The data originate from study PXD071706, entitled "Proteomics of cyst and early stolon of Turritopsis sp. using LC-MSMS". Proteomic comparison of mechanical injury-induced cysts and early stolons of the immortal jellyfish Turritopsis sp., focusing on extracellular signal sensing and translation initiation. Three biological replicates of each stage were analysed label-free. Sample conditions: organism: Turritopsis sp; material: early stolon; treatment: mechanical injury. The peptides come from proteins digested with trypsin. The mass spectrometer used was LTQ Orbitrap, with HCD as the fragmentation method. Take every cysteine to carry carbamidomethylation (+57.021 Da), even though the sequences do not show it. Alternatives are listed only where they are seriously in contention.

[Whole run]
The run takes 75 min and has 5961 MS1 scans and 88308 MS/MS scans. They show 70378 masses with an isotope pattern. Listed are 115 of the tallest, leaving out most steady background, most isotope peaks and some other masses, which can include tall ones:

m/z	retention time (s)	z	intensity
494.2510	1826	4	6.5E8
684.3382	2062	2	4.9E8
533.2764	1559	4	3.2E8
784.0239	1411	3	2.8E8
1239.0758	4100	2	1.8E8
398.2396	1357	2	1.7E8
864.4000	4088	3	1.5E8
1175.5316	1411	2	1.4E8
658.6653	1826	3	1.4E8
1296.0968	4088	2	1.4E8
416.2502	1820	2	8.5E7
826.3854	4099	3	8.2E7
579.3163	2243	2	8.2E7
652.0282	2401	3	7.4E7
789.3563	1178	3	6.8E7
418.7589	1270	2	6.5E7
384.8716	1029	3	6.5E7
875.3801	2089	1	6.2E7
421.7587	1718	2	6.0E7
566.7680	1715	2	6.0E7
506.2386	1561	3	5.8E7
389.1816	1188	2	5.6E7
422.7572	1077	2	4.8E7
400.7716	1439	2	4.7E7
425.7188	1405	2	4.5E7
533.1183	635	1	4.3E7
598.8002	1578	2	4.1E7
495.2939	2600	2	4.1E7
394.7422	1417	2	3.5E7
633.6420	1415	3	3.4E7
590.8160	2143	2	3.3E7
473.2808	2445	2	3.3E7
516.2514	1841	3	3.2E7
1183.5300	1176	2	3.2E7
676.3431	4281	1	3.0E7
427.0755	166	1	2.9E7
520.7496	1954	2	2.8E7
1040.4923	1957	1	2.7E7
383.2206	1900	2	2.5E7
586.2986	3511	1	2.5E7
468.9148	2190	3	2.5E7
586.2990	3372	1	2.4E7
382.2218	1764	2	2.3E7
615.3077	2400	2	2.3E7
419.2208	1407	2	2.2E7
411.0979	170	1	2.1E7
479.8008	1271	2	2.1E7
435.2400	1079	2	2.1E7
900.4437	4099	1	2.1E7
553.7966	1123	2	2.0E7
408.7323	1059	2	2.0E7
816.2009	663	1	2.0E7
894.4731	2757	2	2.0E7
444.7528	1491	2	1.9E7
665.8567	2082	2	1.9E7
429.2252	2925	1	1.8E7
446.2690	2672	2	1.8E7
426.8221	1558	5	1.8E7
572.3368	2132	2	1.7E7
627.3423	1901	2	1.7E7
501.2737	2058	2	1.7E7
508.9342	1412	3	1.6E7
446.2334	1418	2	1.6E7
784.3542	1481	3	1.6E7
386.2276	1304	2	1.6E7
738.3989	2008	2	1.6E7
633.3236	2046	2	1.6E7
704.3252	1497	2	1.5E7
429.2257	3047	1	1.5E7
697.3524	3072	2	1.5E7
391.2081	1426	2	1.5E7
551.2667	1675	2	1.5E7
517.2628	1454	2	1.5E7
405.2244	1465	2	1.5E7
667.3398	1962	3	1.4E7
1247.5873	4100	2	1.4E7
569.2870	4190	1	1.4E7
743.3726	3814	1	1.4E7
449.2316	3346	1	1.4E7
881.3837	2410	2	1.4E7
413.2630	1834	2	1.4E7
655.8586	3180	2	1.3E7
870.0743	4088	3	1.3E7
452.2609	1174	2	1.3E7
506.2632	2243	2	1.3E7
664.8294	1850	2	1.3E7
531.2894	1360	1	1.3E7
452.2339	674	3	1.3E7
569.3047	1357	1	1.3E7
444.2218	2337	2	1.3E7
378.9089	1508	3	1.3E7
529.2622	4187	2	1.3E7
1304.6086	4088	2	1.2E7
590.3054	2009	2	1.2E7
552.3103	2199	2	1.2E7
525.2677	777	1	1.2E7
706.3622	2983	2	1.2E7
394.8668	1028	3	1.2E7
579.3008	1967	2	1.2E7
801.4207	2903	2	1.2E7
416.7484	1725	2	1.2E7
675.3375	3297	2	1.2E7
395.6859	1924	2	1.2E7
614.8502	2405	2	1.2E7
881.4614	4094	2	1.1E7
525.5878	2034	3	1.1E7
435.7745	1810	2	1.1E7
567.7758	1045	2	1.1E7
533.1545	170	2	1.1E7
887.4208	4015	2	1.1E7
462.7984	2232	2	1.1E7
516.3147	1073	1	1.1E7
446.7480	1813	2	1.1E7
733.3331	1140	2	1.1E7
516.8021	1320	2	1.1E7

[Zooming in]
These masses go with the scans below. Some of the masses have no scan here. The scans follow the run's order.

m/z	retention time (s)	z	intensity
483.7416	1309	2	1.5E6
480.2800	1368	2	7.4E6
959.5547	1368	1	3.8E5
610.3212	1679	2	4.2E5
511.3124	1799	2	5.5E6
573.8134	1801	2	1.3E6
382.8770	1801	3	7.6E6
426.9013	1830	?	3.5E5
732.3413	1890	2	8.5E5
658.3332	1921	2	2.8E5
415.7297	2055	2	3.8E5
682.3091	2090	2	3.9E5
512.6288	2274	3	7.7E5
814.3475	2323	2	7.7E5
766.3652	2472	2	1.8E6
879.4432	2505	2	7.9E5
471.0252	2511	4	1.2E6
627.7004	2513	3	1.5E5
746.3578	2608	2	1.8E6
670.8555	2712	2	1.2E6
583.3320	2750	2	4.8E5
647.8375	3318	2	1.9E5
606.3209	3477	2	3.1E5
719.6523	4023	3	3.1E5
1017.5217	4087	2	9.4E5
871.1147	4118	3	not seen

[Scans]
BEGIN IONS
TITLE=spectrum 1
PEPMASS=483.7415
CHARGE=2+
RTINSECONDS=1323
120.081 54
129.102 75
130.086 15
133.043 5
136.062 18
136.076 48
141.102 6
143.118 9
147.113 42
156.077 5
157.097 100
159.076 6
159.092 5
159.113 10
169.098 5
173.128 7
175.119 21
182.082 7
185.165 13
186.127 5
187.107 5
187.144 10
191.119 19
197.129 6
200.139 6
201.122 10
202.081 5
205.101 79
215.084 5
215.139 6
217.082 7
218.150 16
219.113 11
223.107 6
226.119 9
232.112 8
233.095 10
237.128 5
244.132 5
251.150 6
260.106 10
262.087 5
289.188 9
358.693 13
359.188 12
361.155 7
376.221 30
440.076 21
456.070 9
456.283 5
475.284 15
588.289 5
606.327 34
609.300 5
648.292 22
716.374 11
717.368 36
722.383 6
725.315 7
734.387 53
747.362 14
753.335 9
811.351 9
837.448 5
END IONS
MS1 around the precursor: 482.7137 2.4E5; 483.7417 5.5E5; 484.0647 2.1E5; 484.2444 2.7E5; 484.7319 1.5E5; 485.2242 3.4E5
Annotation: 147.11 [y1], 218.15 [y2], 289.19 [y3], 376.22 [y4], 475.28 [y5], 606.33 [y6], 734.39 [y7], 233.10 [b2], 361.16 [b3], 129.10 [y1-H2O], 130.09 [y1-NH3], 200.14 [y2-H2O], 201.12 [y2-NH3], 359.19 [y4-NH3], 716.37 [y7-H2O], 717.37 [y7-NH3], 358.69 [y7-H2O²⁺], 215.08 [b2-H2O], 205.10 [a2]
Match: TMQMVSAAK (very strong)

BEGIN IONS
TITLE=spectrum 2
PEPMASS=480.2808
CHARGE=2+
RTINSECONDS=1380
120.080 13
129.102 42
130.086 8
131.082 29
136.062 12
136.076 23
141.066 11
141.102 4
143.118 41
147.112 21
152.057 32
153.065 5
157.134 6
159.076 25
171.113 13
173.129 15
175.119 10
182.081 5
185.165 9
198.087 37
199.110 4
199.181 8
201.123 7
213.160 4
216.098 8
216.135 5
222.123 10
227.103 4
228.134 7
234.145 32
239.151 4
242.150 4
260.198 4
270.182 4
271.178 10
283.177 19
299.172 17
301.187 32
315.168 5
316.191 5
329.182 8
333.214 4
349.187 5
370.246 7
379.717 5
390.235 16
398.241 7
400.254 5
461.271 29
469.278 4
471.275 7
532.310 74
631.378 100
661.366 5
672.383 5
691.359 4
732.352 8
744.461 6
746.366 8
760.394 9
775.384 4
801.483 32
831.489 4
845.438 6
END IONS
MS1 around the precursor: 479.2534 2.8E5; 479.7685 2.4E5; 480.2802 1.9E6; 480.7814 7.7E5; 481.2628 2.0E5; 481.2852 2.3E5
Annotation: 147.11 [y1], 234.15 [y2], 333.21 [y3], 390.24 [y4], 461.27 [y5], 532.31 [y6], 631.38 [y7], 316.19 [y7²⁺], 744.46 [y8], 801.48 [y9], 159.08 [b2], 216.10 [b3], 329.18 [b4], 129.10 [y1-H2O], 130.09 [y1-NH3], 216.14 [y2-H2O], 141.07 [b2-H2O], 198.09 [b3-H2O], 131.08 [a2], 301.19 [a4], 471.28 [parent-H2O²⁺], 143.12 [int(GI-CO)], 171.11 [int(GI)], 185.17 [int(IV-CO)], 213.16 [int(IV)], 228.13 [int(AGV)], 242.15 [int(VAA)], 270.18 [int(GIV)], 299.17 [int(VAAG)], 315.17 [int(AGVS)]
Match: GTGIVAAGVSK (very strong)

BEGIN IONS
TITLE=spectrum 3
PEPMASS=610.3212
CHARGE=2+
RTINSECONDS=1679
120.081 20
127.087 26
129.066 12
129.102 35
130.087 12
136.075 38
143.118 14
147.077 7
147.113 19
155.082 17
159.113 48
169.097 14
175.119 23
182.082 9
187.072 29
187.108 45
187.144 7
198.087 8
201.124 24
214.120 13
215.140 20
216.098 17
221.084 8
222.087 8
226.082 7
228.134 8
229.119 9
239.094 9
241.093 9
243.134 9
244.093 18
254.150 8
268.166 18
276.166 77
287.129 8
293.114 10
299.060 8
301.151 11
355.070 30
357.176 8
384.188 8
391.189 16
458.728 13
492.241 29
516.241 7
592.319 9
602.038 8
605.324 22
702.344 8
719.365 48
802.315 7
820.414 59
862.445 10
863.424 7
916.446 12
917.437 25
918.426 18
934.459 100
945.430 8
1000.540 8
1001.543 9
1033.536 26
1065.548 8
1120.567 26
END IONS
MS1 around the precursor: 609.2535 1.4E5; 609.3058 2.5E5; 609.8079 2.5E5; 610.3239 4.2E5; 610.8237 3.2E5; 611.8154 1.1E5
Annotation: 175.12 [y1], 276.17 [y2], 391.19 [y3], 492.24 [y4], 605.32 [y5], 719.37 [y6], 820.41 [y7], 934.46 [y8], 1033.54 [y9], 1120.57 [y10], 187.11 [b2], 702.34 [y6-NH3], 916.45 [y8-H2O], 917.44 [y8-NH3], 458.73 [y8-H2O²⁺], 169.10 [b2-H2O], 268.17 [b3-H2O], 159.11 [a2], 187.14 [int(IT-CO)], 198.09 [int(NT-H2O)], 214.12 [int(VN)], 215.14 [int(IT)], 216.10 [int(NT)], 228.13 [int(NI)], 301.15 [int(SVN)]
Match: VSVNTNITDTR (very strong)

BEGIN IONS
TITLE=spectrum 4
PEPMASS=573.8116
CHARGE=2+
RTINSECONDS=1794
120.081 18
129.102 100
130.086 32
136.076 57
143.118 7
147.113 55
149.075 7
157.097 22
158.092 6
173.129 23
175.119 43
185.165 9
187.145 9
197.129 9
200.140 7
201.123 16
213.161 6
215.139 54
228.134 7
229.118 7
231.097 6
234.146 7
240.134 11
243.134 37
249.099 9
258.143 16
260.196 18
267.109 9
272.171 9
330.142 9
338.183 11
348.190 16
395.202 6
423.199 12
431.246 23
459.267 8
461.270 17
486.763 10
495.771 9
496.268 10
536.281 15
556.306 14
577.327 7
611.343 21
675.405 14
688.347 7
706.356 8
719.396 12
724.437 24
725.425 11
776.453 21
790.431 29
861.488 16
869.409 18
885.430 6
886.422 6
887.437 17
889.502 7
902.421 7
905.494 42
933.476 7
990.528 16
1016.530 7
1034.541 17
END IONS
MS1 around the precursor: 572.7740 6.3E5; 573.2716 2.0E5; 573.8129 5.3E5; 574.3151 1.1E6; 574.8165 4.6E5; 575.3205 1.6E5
Annotation: 147.11 [y1], 260.20 [y2], 611.34 [y5], 724.44 [y6], 861.49 [y7], 431.25 [y7²⁺], 990.53 [y8], 495.77 [y8²⁺], 157.10 [b2], 423.20 [b4], 536.28 [b5], 887.44 [b8], 130.09 [y1-NH3], 486.76 [y8-H2O²⁺], 706.36 [b7-H2O], 869.41 [b8-H2O], 129.10 [a2], 258.14 [a3], 395.20 [a4], 173.13 [int(LS-CO)], 201.12 [int(LS)], 229.12 [int(VE)], 249.10 [int(EH-H2O)], 267.11 [int(EH)], 338.18 [int(HLS)], 136.08 [imm Y], 496.27 [y8²⁺ 13C]
Match: GVEHLSTYLK (very strong)

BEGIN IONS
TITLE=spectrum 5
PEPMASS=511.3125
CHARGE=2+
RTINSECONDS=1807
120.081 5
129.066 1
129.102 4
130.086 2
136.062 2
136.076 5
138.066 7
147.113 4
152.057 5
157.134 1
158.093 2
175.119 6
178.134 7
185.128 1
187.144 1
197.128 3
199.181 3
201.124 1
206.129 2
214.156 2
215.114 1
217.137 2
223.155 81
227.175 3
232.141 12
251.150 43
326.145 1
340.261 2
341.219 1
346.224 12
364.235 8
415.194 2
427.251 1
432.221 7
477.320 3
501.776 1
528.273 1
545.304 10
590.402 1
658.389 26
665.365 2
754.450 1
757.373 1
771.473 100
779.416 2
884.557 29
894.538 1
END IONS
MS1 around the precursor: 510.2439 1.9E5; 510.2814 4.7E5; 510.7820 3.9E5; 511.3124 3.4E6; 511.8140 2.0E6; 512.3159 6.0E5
Annotation: 175.12 [y1], 232.14 [y2], 432.22 [y4], 545.30 [y5], 658.39 [y6], 771.47 [y7], 884.56 [y8], 251.15 [b2], 364.24 [b3], 477.32 [b4], 590.40 [b5], 158.09 [y1-NH3], 215.11 [y2-NH3], 415.19 [y4-NH3], 528.27 [y5-NH3], 754.45 [y7-NH3], 346.22 [b3-H2O], 223.16 [a2], 157.13 [int(LA-CO)], 185.13 [int(LA)], 199.18 [int(LI-CO)], 227.18 [int(LI)], 340.26 [int(LIL)]
Match: HLILLAEGR (very strong)

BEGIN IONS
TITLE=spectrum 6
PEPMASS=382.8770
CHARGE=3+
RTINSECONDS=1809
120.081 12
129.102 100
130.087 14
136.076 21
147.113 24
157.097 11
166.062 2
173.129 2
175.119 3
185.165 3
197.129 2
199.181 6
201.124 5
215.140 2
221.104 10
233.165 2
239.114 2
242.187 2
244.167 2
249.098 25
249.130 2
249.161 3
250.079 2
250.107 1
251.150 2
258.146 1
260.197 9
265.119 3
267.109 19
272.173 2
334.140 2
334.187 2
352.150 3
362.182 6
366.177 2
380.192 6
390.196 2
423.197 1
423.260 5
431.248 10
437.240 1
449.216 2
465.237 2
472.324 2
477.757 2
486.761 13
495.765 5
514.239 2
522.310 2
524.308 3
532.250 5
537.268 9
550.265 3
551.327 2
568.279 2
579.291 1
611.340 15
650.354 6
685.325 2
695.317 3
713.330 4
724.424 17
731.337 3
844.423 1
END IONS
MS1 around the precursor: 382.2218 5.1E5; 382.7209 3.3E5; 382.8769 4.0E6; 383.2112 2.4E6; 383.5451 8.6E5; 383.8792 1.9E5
The same neutral mass as scan 4, in a different charge state and at about the same time. Shared peaks include scan 4's b2, b4, y1, y2, y5, y6, y7²⁺ and y8²⁺.
Annotation: 147.11 [y1], 260.20 [y2], 423.26 [y3], 524.31 [y4], 611.34 [y5], 724.42 [y6], 431.25 [y7²⁺], 495.77 [y8²⁺], 157.10 [b2], 423.20 [b4], 130.09 [y1-NH3], 242.19 [y2-H2O], 486.76 [y8-H2O²⁺], 129.10 [a2], 258.15 [a3], 173.13 [int(LS-CO)], 201.12 [int(LS)], 239.11 [int(EH-CO)], 249.10 [int(EH-H2O)], 251.15 [int(HL)], 265.12 [int(TY)], 267.11 [int(EH)], 334.14 [int(STY-H2O)], 352.15 [int(STY)], 362.18 [int(EHL-H2O)], 366.18 [int(VEH)], 380.19 [int(EHL)], 465.24 [int(LSTY)], 136.08 [imm Y]
Match: GVEHLSTYLK (very strong)

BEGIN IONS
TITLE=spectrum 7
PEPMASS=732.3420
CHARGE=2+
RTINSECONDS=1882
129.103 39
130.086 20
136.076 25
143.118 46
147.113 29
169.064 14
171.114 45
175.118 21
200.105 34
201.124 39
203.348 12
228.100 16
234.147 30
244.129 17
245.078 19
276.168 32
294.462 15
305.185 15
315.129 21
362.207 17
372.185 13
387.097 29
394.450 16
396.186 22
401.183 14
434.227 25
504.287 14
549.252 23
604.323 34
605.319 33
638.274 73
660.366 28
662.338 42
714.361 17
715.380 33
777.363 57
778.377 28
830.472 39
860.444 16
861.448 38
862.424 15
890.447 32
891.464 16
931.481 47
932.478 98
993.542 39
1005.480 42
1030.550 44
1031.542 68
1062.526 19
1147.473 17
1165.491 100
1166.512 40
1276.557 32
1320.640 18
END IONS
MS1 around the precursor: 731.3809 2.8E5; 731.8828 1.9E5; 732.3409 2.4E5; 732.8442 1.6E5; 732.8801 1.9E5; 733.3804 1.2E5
Annotation: nothing assigned
Match: unassigned

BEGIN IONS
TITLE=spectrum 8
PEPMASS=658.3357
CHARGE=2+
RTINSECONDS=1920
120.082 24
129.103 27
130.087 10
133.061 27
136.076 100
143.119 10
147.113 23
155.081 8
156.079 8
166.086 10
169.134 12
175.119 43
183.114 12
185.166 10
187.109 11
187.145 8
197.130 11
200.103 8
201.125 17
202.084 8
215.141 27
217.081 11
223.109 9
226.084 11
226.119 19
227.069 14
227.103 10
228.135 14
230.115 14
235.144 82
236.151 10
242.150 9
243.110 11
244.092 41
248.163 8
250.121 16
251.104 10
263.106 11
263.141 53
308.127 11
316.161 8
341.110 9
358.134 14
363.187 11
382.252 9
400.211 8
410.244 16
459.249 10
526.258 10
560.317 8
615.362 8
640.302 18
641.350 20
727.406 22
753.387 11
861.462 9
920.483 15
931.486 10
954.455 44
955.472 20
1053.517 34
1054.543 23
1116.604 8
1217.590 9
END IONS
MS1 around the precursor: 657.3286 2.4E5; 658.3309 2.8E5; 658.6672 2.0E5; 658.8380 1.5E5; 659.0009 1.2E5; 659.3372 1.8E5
Annotation: 147.11 [y1], 248.16 [y2], 363.19 [y3], 526.26 [y4], 640.30 [y5], 753.39 [y6], 954.46 [y8], 1053.52 [y9], 263.14 [b2], 129.10 [y1-H2O], 130.09 [y1-NH3], 235.14 [a2], 136.08 [imm Y]
Match: VYVSNLNYDTK (very strong)

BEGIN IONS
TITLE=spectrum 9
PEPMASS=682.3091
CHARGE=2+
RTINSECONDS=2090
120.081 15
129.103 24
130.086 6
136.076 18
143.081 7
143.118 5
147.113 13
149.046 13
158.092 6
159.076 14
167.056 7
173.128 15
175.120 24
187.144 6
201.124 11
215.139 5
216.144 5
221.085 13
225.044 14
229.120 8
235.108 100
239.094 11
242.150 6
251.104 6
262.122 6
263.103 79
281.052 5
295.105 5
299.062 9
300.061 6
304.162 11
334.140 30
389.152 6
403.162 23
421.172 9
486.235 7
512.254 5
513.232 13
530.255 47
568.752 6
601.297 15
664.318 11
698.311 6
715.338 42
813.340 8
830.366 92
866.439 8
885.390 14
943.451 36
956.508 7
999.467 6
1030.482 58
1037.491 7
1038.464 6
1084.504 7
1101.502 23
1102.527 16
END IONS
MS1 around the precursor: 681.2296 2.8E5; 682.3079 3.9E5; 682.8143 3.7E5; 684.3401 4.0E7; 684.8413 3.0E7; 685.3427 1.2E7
Annotation: 175.12 [y1], 304.16 [y2], 530.26 [y4], 601.30 [y5], 715.34 [y6], 830.37 [y7], 943.45 [y8], 1030.48 [y9], 263.10 [b2], 334.14 [b3], 421.17 [b4], 158.09 [y1-NH3], 513.23 [y4-NH3], 698.31 [y6-NH3], 813.34 [y7-NH3], 403.16 [b4-H2O], 235.11 [a2], 159.08 [int(AS)], 173.13 [int(SI-CO)], 201.12 [int(SI)], 229.12 [int(ID)], 120.08 [imm F]
Match: DFASIDNAPEER (very strong)

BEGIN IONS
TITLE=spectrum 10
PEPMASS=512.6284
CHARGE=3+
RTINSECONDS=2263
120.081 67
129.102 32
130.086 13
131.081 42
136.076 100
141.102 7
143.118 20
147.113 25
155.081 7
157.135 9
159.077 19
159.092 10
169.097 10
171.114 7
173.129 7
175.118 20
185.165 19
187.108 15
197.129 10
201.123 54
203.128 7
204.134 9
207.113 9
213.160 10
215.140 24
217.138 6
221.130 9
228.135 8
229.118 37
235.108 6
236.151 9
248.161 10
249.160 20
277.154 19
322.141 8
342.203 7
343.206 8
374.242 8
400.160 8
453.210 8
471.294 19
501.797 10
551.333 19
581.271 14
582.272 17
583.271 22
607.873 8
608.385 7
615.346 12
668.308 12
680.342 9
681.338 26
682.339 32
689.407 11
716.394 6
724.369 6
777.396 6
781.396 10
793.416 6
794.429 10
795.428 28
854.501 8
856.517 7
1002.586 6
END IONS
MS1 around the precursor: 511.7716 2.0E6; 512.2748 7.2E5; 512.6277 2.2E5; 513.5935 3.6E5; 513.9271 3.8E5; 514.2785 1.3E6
Annotation: 147.11 [y1], 248.16 [y2], 1002.59 [y9], 501.80 [y9²⁺], 551.33 [y10²⁺], 607.87 [y11²⁺], 689.41 [y12²⁺], 159.08 [b2], 322.14 [b3], 129.10 [y1-H2O], 130.09 [y1-NH3], 131.08 [a2], 342.20 [int(EVI)], 136.08 [imm Y]
Match: SAYLVADKVEVITK (strong)

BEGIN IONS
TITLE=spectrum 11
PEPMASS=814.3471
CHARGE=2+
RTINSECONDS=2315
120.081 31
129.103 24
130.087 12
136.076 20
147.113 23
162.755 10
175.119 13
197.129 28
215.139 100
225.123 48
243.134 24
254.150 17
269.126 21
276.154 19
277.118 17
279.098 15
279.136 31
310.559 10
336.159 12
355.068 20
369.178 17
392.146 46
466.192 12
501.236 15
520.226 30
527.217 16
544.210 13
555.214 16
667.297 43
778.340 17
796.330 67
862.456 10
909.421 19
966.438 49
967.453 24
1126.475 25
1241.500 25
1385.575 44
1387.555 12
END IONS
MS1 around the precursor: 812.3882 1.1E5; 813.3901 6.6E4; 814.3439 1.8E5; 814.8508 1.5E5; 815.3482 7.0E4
Annotation: 147.11 [y1], 276.15 [y2], 520.23 [y4], 667.30 [y5], 796.33 [y6], 909.42 [y7], 966.44 [y8], 1126.48 [y9], 1241.50 [y10], 243.13 [b2], 129.10 [y1-H2O], 130.09 [y1-NH3], 225.12 [b2-H2O], 369.18 [b4-H2O], 215.14 [a2], 277.12 [int(EF)], 392.15 [int(EFD)], 120.08 [imm F]
Match: ELGSDCGIEFDEEK (very strong)

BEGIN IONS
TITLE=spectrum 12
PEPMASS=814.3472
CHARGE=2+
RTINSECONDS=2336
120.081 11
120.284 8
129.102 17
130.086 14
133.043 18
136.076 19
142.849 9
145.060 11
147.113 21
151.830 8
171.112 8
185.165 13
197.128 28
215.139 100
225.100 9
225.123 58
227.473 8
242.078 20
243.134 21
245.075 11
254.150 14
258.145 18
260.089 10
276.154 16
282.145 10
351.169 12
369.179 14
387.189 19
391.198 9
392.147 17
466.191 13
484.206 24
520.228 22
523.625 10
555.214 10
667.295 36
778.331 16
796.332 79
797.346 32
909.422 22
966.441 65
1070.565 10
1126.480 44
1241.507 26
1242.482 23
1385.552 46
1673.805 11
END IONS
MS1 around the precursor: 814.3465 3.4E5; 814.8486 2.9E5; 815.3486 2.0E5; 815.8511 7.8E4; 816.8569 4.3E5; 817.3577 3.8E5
The same precursor as scan 11 and at about the same time. Shared peaks include scan 11's y2, y4, y5, y6, y7, y8, y9 and y10.
Annotation: 147.11 [y1], 276.15 [y2], 520.23 [y4], 667.30 [y5], 796.33 [y6], 909.42 [y7], 966.44 [y8], 1126.48 [y9], 1241.51 [y10], 1385.55 [y12], 243.13 [b2], 387.19 [b4], 129.10 [y1-H2O], 130.09 [y1-NH3], 258.15 [y2-H2O], 778.33 [y6-H2O], 225.12 [b2-H2O], 282.15 [b3-H2O], 369.18 [b4-H2O], 484.21 [b5-H2O], 215.14 [a2], 145.06 [int(GS)], 171.11 [int(LG)], 242.08 [int(GSD-H2O)], 245.08 [int(DE)], 260.09 [int(GSD)], 392.15 [int(EFD)], 120.08 [imm F], 133.04 [imm C(cam)]
Match: ELGSDCGIEFDEEK (very strong)

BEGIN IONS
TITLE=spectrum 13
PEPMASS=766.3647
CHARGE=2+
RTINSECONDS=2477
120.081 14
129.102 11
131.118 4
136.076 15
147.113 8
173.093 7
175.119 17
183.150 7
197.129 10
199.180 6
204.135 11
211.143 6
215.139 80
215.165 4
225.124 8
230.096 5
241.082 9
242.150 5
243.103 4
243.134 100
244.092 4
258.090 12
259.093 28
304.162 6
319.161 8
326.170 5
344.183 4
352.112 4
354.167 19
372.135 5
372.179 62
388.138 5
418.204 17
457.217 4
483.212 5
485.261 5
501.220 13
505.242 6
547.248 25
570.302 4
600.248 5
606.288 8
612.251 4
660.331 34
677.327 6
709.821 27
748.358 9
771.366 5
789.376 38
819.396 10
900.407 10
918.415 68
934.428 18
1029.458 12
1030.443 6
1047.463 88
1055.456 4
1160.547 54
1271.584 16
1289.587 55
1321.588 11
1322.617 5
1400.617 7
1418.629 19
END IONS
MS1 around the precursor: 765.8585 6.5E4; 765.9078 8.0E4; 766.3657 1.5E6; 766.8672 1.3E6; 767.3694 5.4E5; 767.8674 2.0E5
Annotation: 175.12 [y1], 304.16 [y2], 418.20 [y3], 547.25 [y4], 660.33 [y5], 789.38 [y6], 918.42 [y7], 1047.46 [y8], 1160.55 [y9], 1289.59 [y10], 1418.63 [y11], 709.82 [y11²⁺], 243.13 [b2], 372.18 [b3], 485.26 [b4], 771.37 [y6-H2O], 900.41 [y7-H2O], 1029.46 [y8-H2O], 1030.44 [y8-NH3], 1271.58 [y10-H2O], 1400.62 [y11-H2O], 225.12 [b2-H2O], 354.17 [b3-H2O], 215.14 [a2], 344.18 [a3], 241.08 [int(EE-H2O)], 244.09 [int(EN)], 259.09 [int(EE)], 388.14 [int(EEE)], 501.22 [int(EELE)]
Match: IEELEEELENER (very strong)

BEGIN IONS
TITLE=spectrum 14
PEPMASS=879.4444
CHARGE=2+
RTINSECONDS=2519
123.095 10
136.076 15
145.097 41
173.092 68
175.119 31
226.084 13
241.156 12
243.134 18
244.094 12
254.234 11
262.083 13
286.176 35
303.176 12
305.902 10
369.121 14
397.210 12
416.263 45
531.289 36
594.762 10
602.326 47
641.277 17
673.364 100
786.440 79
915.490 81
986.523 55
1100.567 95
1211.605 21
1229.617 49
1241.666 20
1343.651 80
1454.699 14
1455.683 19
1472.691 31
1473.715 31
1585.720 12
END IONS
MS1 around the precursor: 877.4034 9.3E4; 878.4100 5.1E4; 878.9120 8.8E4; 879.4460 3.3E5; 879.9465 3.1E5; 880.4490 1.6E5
Annotation: 175.12 [y1], 303.18 [y2], 416.26 [y3], 531.29 [y4], 602.33 [y5], 673.36 [y6], 786.44 [y7], 915.49 [y8], 986.52 [y9], 1100.57 [y10], 1229.62 [y11], 1343.65 [y12], 1472.69 [y13], 173.09 [b2], 286.18 [b3], 1455.68 [b14], 1211.61 [y11-H2O], 1454.70 [y13-H2O], 397.21 [b4-H2O], 641.28 [b6-NH3], 145.10 [a2], 226.08 [int(EN-H2O)], 243.13 [int(LE)], 244.09 [int(EN)]
Match: TALENENAEIAADLQR (very strong)

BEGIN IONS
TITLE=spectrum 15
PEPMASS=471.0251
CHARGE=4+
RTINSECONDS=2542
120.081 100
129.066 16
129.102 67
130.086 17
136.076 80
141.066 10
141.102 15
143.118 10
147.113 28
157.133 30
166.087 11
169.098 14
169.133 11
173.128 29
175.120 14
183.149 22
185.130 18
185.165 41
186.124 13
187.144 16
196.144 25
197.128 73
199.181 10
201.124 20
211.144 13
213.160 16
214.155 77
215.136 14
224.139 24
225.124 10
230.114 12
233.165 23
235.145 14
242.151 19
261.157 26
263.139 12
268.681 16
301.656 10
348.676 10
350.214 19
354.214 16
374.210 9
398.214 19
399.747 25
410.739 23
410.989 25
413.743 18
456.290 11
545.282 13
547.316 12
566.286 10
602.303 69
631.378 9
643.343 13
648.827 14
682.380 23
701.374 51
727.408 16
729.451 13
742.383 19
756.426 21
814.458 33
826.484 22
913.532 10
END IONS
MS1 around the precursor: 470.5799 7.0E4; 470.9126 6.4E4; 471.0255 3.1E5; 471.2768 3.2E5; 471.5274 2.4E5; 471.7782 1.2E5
Annotation: 147.11 [y1], 261.16 [y2], 398.21 [y3], 545.28 [y4], 602.30 [y5], 301.66 [y5²⁺], 701.37 [y6], 814.46 [y7], 913.53 [y8], 242.15 [b2], 129.10 [y1-H2O], 130.09 [y1-NH3], 224.14 [b2-H2O], 225.12 [b2-NH3], 214.16 [a2], 374.21 [int(PIY)], 120.08 [imm F], 136.08 [imm Y]
Match: QLPAGQPIYVLVGFHNK (strong)

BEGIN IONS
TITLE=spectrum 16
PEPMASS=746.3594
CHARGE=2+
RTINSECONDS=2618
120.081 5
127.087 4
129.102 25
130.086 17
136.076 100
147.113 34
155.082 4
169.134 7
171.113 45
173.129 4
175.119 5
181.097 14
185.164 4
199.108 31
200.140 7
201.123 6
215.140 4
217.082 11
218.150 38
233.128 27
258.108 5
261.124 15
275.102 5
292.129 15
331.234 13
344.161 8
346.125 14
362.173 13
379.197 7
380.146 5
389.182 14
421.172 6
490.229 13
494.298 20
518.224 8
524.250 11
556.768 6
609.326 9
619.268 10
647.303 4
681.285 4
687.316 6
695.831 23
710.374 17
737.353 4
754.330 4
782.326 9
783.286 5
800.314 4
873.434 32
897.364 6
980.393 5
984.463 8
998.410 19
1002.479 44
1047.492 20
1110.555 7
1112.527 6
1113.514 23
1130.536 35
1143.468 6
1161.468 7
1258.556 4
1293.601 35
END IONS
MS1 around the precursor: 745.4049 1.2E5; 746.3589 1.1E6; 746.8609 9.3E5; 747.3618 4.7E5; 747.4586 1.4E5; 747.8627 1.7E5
Annotation: nothing assigned
Match: unidentified

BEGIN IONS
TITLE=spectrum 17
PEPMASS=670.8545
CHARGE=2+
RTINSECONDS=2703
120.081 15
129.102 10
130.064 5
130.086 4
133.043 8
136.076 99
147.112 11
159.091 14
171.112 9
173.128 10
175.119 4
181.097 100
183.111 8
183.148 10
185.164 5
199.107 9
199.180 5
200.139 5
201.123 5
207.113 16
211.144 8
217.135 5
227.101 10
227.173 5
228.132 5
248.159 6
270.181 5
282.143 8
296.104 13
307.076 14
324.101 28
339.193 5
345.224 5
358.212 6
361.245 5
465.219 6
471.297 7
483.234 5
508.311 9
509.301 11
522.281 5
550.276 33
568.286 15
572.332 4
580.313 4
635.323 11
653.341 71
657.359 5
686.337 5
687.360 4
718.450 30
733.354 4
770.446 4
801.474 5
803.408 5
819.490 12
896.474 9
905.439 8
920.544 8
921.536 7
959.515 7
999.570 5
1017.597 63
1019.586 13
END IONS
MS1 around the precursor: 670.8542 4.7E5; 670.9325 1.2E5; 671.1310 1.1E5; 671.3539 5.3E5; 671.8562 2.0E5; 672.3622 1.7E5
Annotation: 147.11 [y1], 248.16 [y2], 361.25 [y3], 508.31 [y4], 718.45 [y6], 819.49 [y7], 920.54 [y8], 1017.60 [y9], 509.30 [y9²⁺], 324.10 [b2], 129.10 [y1-H2O], 130.09 [y1-NH3], 801.47 [y7-H2O], 580.31 [y10-H2O²⁺], 296.10 [a2], 358.21 [int(PLF)], 471.30 [int(PLFL)], 657.36 [int(PTTPLF)], 120.08 [imm F], 133.04 [imm C(cam)], 136.08 [imm Y]
Match: YCPTTPLFLTK (very strong)

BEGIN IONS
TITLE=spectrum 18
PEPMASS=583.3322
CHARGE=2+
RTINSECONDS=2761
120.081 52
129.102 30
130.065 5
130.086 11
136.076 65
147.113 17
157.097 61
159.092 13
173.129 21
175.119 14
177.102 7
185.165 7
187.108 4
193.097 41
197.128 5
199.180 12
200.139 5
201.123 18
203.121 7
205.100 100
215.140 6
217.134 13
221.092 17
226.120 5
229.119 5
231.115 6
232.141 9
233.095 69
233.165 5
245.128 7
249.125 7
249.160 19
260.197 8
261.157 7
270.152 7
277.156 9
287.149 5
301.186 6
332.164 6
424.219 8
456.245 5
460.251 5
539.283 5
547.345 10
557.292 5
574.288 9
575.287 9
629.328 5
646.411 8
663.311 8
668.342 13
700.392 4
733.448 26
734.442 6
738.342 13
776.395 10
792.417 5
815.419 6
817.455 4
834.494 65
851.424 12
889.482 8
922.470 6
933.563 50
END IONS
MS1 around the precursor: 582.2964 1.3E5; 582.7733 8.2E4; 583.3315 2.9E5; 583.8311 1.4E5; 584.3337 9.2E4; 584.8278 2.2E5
Annotation: 147.11 [y1], 260.20 [y2], 547.35 [y5], 646.41 [y6], 733.45 [y7], 834.49 [y8], 933.56 [y9], 233.10 [b2], 332.16 [b3], 129.10 [y1-H2O], 130.09 [y1-NH3], 205.10 [a2]
Match: TMVTSVSSLLK (very strong)

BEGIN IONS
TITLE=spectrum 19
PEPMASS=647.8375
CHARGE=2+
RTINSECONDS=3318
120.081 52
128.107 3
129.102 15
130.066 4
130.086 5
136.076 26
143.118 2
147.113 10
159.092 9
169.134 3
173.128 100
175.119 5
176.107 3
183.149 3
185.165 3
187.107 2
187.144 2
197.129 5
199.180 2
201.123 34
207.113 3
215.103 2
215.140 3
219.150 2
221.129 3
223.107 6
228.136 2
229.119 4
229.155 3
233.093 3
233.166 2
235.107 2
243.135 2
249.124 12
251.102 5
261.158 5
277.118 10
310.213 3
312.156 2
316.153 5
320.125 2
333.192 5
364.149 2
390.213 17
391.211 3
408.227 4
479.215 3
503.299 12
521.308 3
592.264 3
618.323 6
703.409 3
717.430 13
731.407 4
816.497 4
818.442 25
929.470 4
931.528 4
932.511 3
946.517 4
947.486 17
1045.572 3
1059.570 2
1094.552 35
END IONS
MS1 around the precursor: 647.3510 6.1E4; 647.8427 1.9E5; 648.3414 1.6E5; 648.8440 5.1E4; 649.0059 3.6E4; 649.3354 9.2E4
Annotation: 147.11 [y1], 333.19 [y2], 390.21 [y3], 503.30 [y4], 618.32 [y5], 731.41 [y6], 818.44 [y7], 947.49 [y8], 1094.55 [y9], 201.12 [b2], 129.10 [y1-H2O], 130.09 [y1-NH3], 929.47 [y8-H2O], 173.13 [a2], 229.12 [int(LD)], 249.12 [int(FE-CO)], 277.12 [int(FE)], 316.15 [int(SLD)], 364.15 [int(FES)], 120.08 [imm F], 159.09 [imm W]
Match: TVFESLDIGWK (very strong)

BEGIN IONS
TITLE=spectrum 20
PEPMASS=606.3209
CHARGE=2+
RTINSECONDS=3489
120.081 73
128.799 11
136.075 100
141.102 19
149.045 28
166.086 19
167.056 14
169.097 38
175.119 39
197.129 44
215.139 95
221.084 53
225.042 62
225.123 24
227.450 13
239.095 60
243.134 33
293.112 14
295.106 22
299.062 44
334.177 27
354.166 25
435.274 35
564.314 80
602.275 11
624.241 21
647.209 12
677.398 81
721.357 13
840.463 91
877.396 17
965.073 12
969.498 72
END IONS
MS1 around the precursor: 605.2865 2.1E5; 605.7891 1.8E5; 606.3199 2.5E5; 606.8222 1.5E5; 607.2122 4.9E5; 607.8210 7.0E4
Annotation: 175.12 [y1], 435.27 [y3], 564.31 [y4], 677.40 [y5], 840.46 [y6], 969.50 [y7], 243.13 [b2], 225.12 [b2-H2O], 354.17 [b3-H2O], 215.14 [a2], 293.11 [int(EY)], 120.08 [imm F], 136.08 [imm Y]
Match: ELEYLEFLR (very strong)

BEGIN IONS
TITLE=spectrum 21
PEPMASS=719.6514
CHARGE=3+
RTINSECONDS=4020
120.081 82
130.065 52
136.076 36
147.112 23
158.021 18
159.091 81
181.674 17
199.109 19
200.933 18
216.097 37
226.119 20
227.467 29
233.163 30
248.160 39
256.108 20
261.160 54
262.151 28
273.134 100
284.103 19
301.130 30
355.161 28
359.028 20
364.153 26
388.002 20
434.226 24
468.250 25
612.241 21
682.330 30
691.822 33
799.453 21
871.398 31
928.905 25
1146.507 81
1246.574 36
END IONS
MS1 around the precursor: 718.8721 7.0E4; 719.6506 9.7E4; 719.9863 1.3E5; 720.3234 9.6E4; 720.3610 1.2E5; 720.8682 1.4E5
Annotation: 147.11 [y1], 248.16 [y2], 434.23 [y4], 1146.51 [y9], 691.82 [y11²⁺], 871.40 [y14²⁺], 928.91 [y15²⁺], 301.13 [b2], 284.10 [b2-NH3], 273.13 [a2], 120.08 [imm F], 136.08 [imm Y], 159.09 [imm W]
Match: NWDDMLHVWDYTFGETK (very strong)

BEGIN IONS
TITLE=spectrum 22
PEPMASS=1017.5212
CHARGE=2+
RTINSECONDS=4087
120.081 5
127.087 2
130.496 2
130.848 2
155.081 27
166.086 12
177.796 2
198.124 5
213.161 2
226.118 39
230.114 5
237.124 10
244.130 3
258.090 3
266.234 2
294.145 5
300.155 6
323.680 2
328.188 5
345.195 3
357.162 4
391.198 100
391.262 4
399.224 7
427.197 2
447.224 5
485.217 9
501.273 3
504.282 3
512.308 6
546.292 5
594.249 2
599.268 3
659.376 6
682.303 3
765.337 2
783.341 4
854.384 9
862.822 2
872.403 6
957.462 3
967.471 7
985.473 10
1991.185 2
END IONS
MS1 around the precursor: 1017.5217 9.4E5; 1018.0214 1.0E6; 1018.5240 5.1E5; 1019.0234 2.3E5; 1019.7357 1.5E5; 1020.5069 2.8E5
Annotation: 166.09 [y1], 237.12 [y2], 294.15 [y3], 391.20 [y4], 504.28 [y5], 213.16 [b2], 328.19 [b3], 399.22 [b4], 512.31 [b5], 659.38 [b6], 127.09 [int(PG-CO)], 155.08 [int(PG)], 226.12 [int(PGA)], 258.09 [int(PC)], 300.16 [int(LDA)], 357.16 [int(PCV)], 447.22 [int(DALF)], 485.22 [int(PCVQ)], 120.08 [imm F]
Match: VLDALFPCVQGGTTAIPGAF (very strong)

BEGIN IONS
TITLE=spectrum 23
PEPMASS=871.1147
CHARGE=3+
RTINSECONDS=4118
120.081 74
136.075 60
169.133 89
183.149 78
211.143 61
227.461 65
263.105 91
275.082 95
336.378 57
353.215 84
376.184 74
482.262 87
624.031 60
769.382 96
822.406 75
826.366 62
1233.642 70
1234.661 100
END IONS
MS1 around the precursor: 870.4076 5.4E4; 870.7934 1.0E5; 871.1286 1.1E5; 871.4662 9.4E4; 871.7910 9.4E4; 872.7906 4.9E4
Annotation: nothing assigned
Match: no reliable match

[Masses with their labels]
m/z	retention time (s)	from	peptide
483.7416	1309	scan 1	TMQMVSAAK
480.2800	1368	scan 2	GTGIVAAGVSK
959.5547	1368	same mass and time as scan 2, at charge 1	GTGIVAAGVSK
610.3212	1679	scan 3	VSVNTNITDTR
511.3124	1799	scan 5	HLILLAEGR
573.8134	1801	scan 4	GVEHLSTYLK
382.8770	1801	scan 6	GVEHLSTYLK
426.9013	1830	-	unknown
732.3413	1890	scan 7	unknown
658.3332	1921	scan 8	VYVSNLNYDTK
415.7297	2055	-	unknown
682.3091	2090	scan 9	DFASIDNAPEER
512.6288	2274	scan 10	SAYLVADKVEVITK
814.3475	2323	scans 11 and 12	ELGSDCGIEFDEEK
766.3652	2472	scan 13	IEELEEELENER
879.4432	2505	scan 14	TALENENAEIAADLQR
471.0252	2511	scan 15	QLPAGQPIYVLVGFHNK
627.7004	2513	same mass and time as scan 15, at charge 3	QLPAGQPIYVLVGFHNK
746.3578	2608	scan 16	unknown
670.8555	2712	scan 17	YCPTTPLFLTK
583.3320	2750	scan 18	TMVTSVSSLLK
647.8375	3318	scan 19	TVFESLDIGWK
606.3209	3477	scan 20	ELEYLEFLR
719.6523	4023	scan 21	NWDDMLHVWDYTFGETK
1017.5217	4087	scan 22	VLDALFPCVQGGTTAIPGAF
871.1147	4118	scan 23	unknown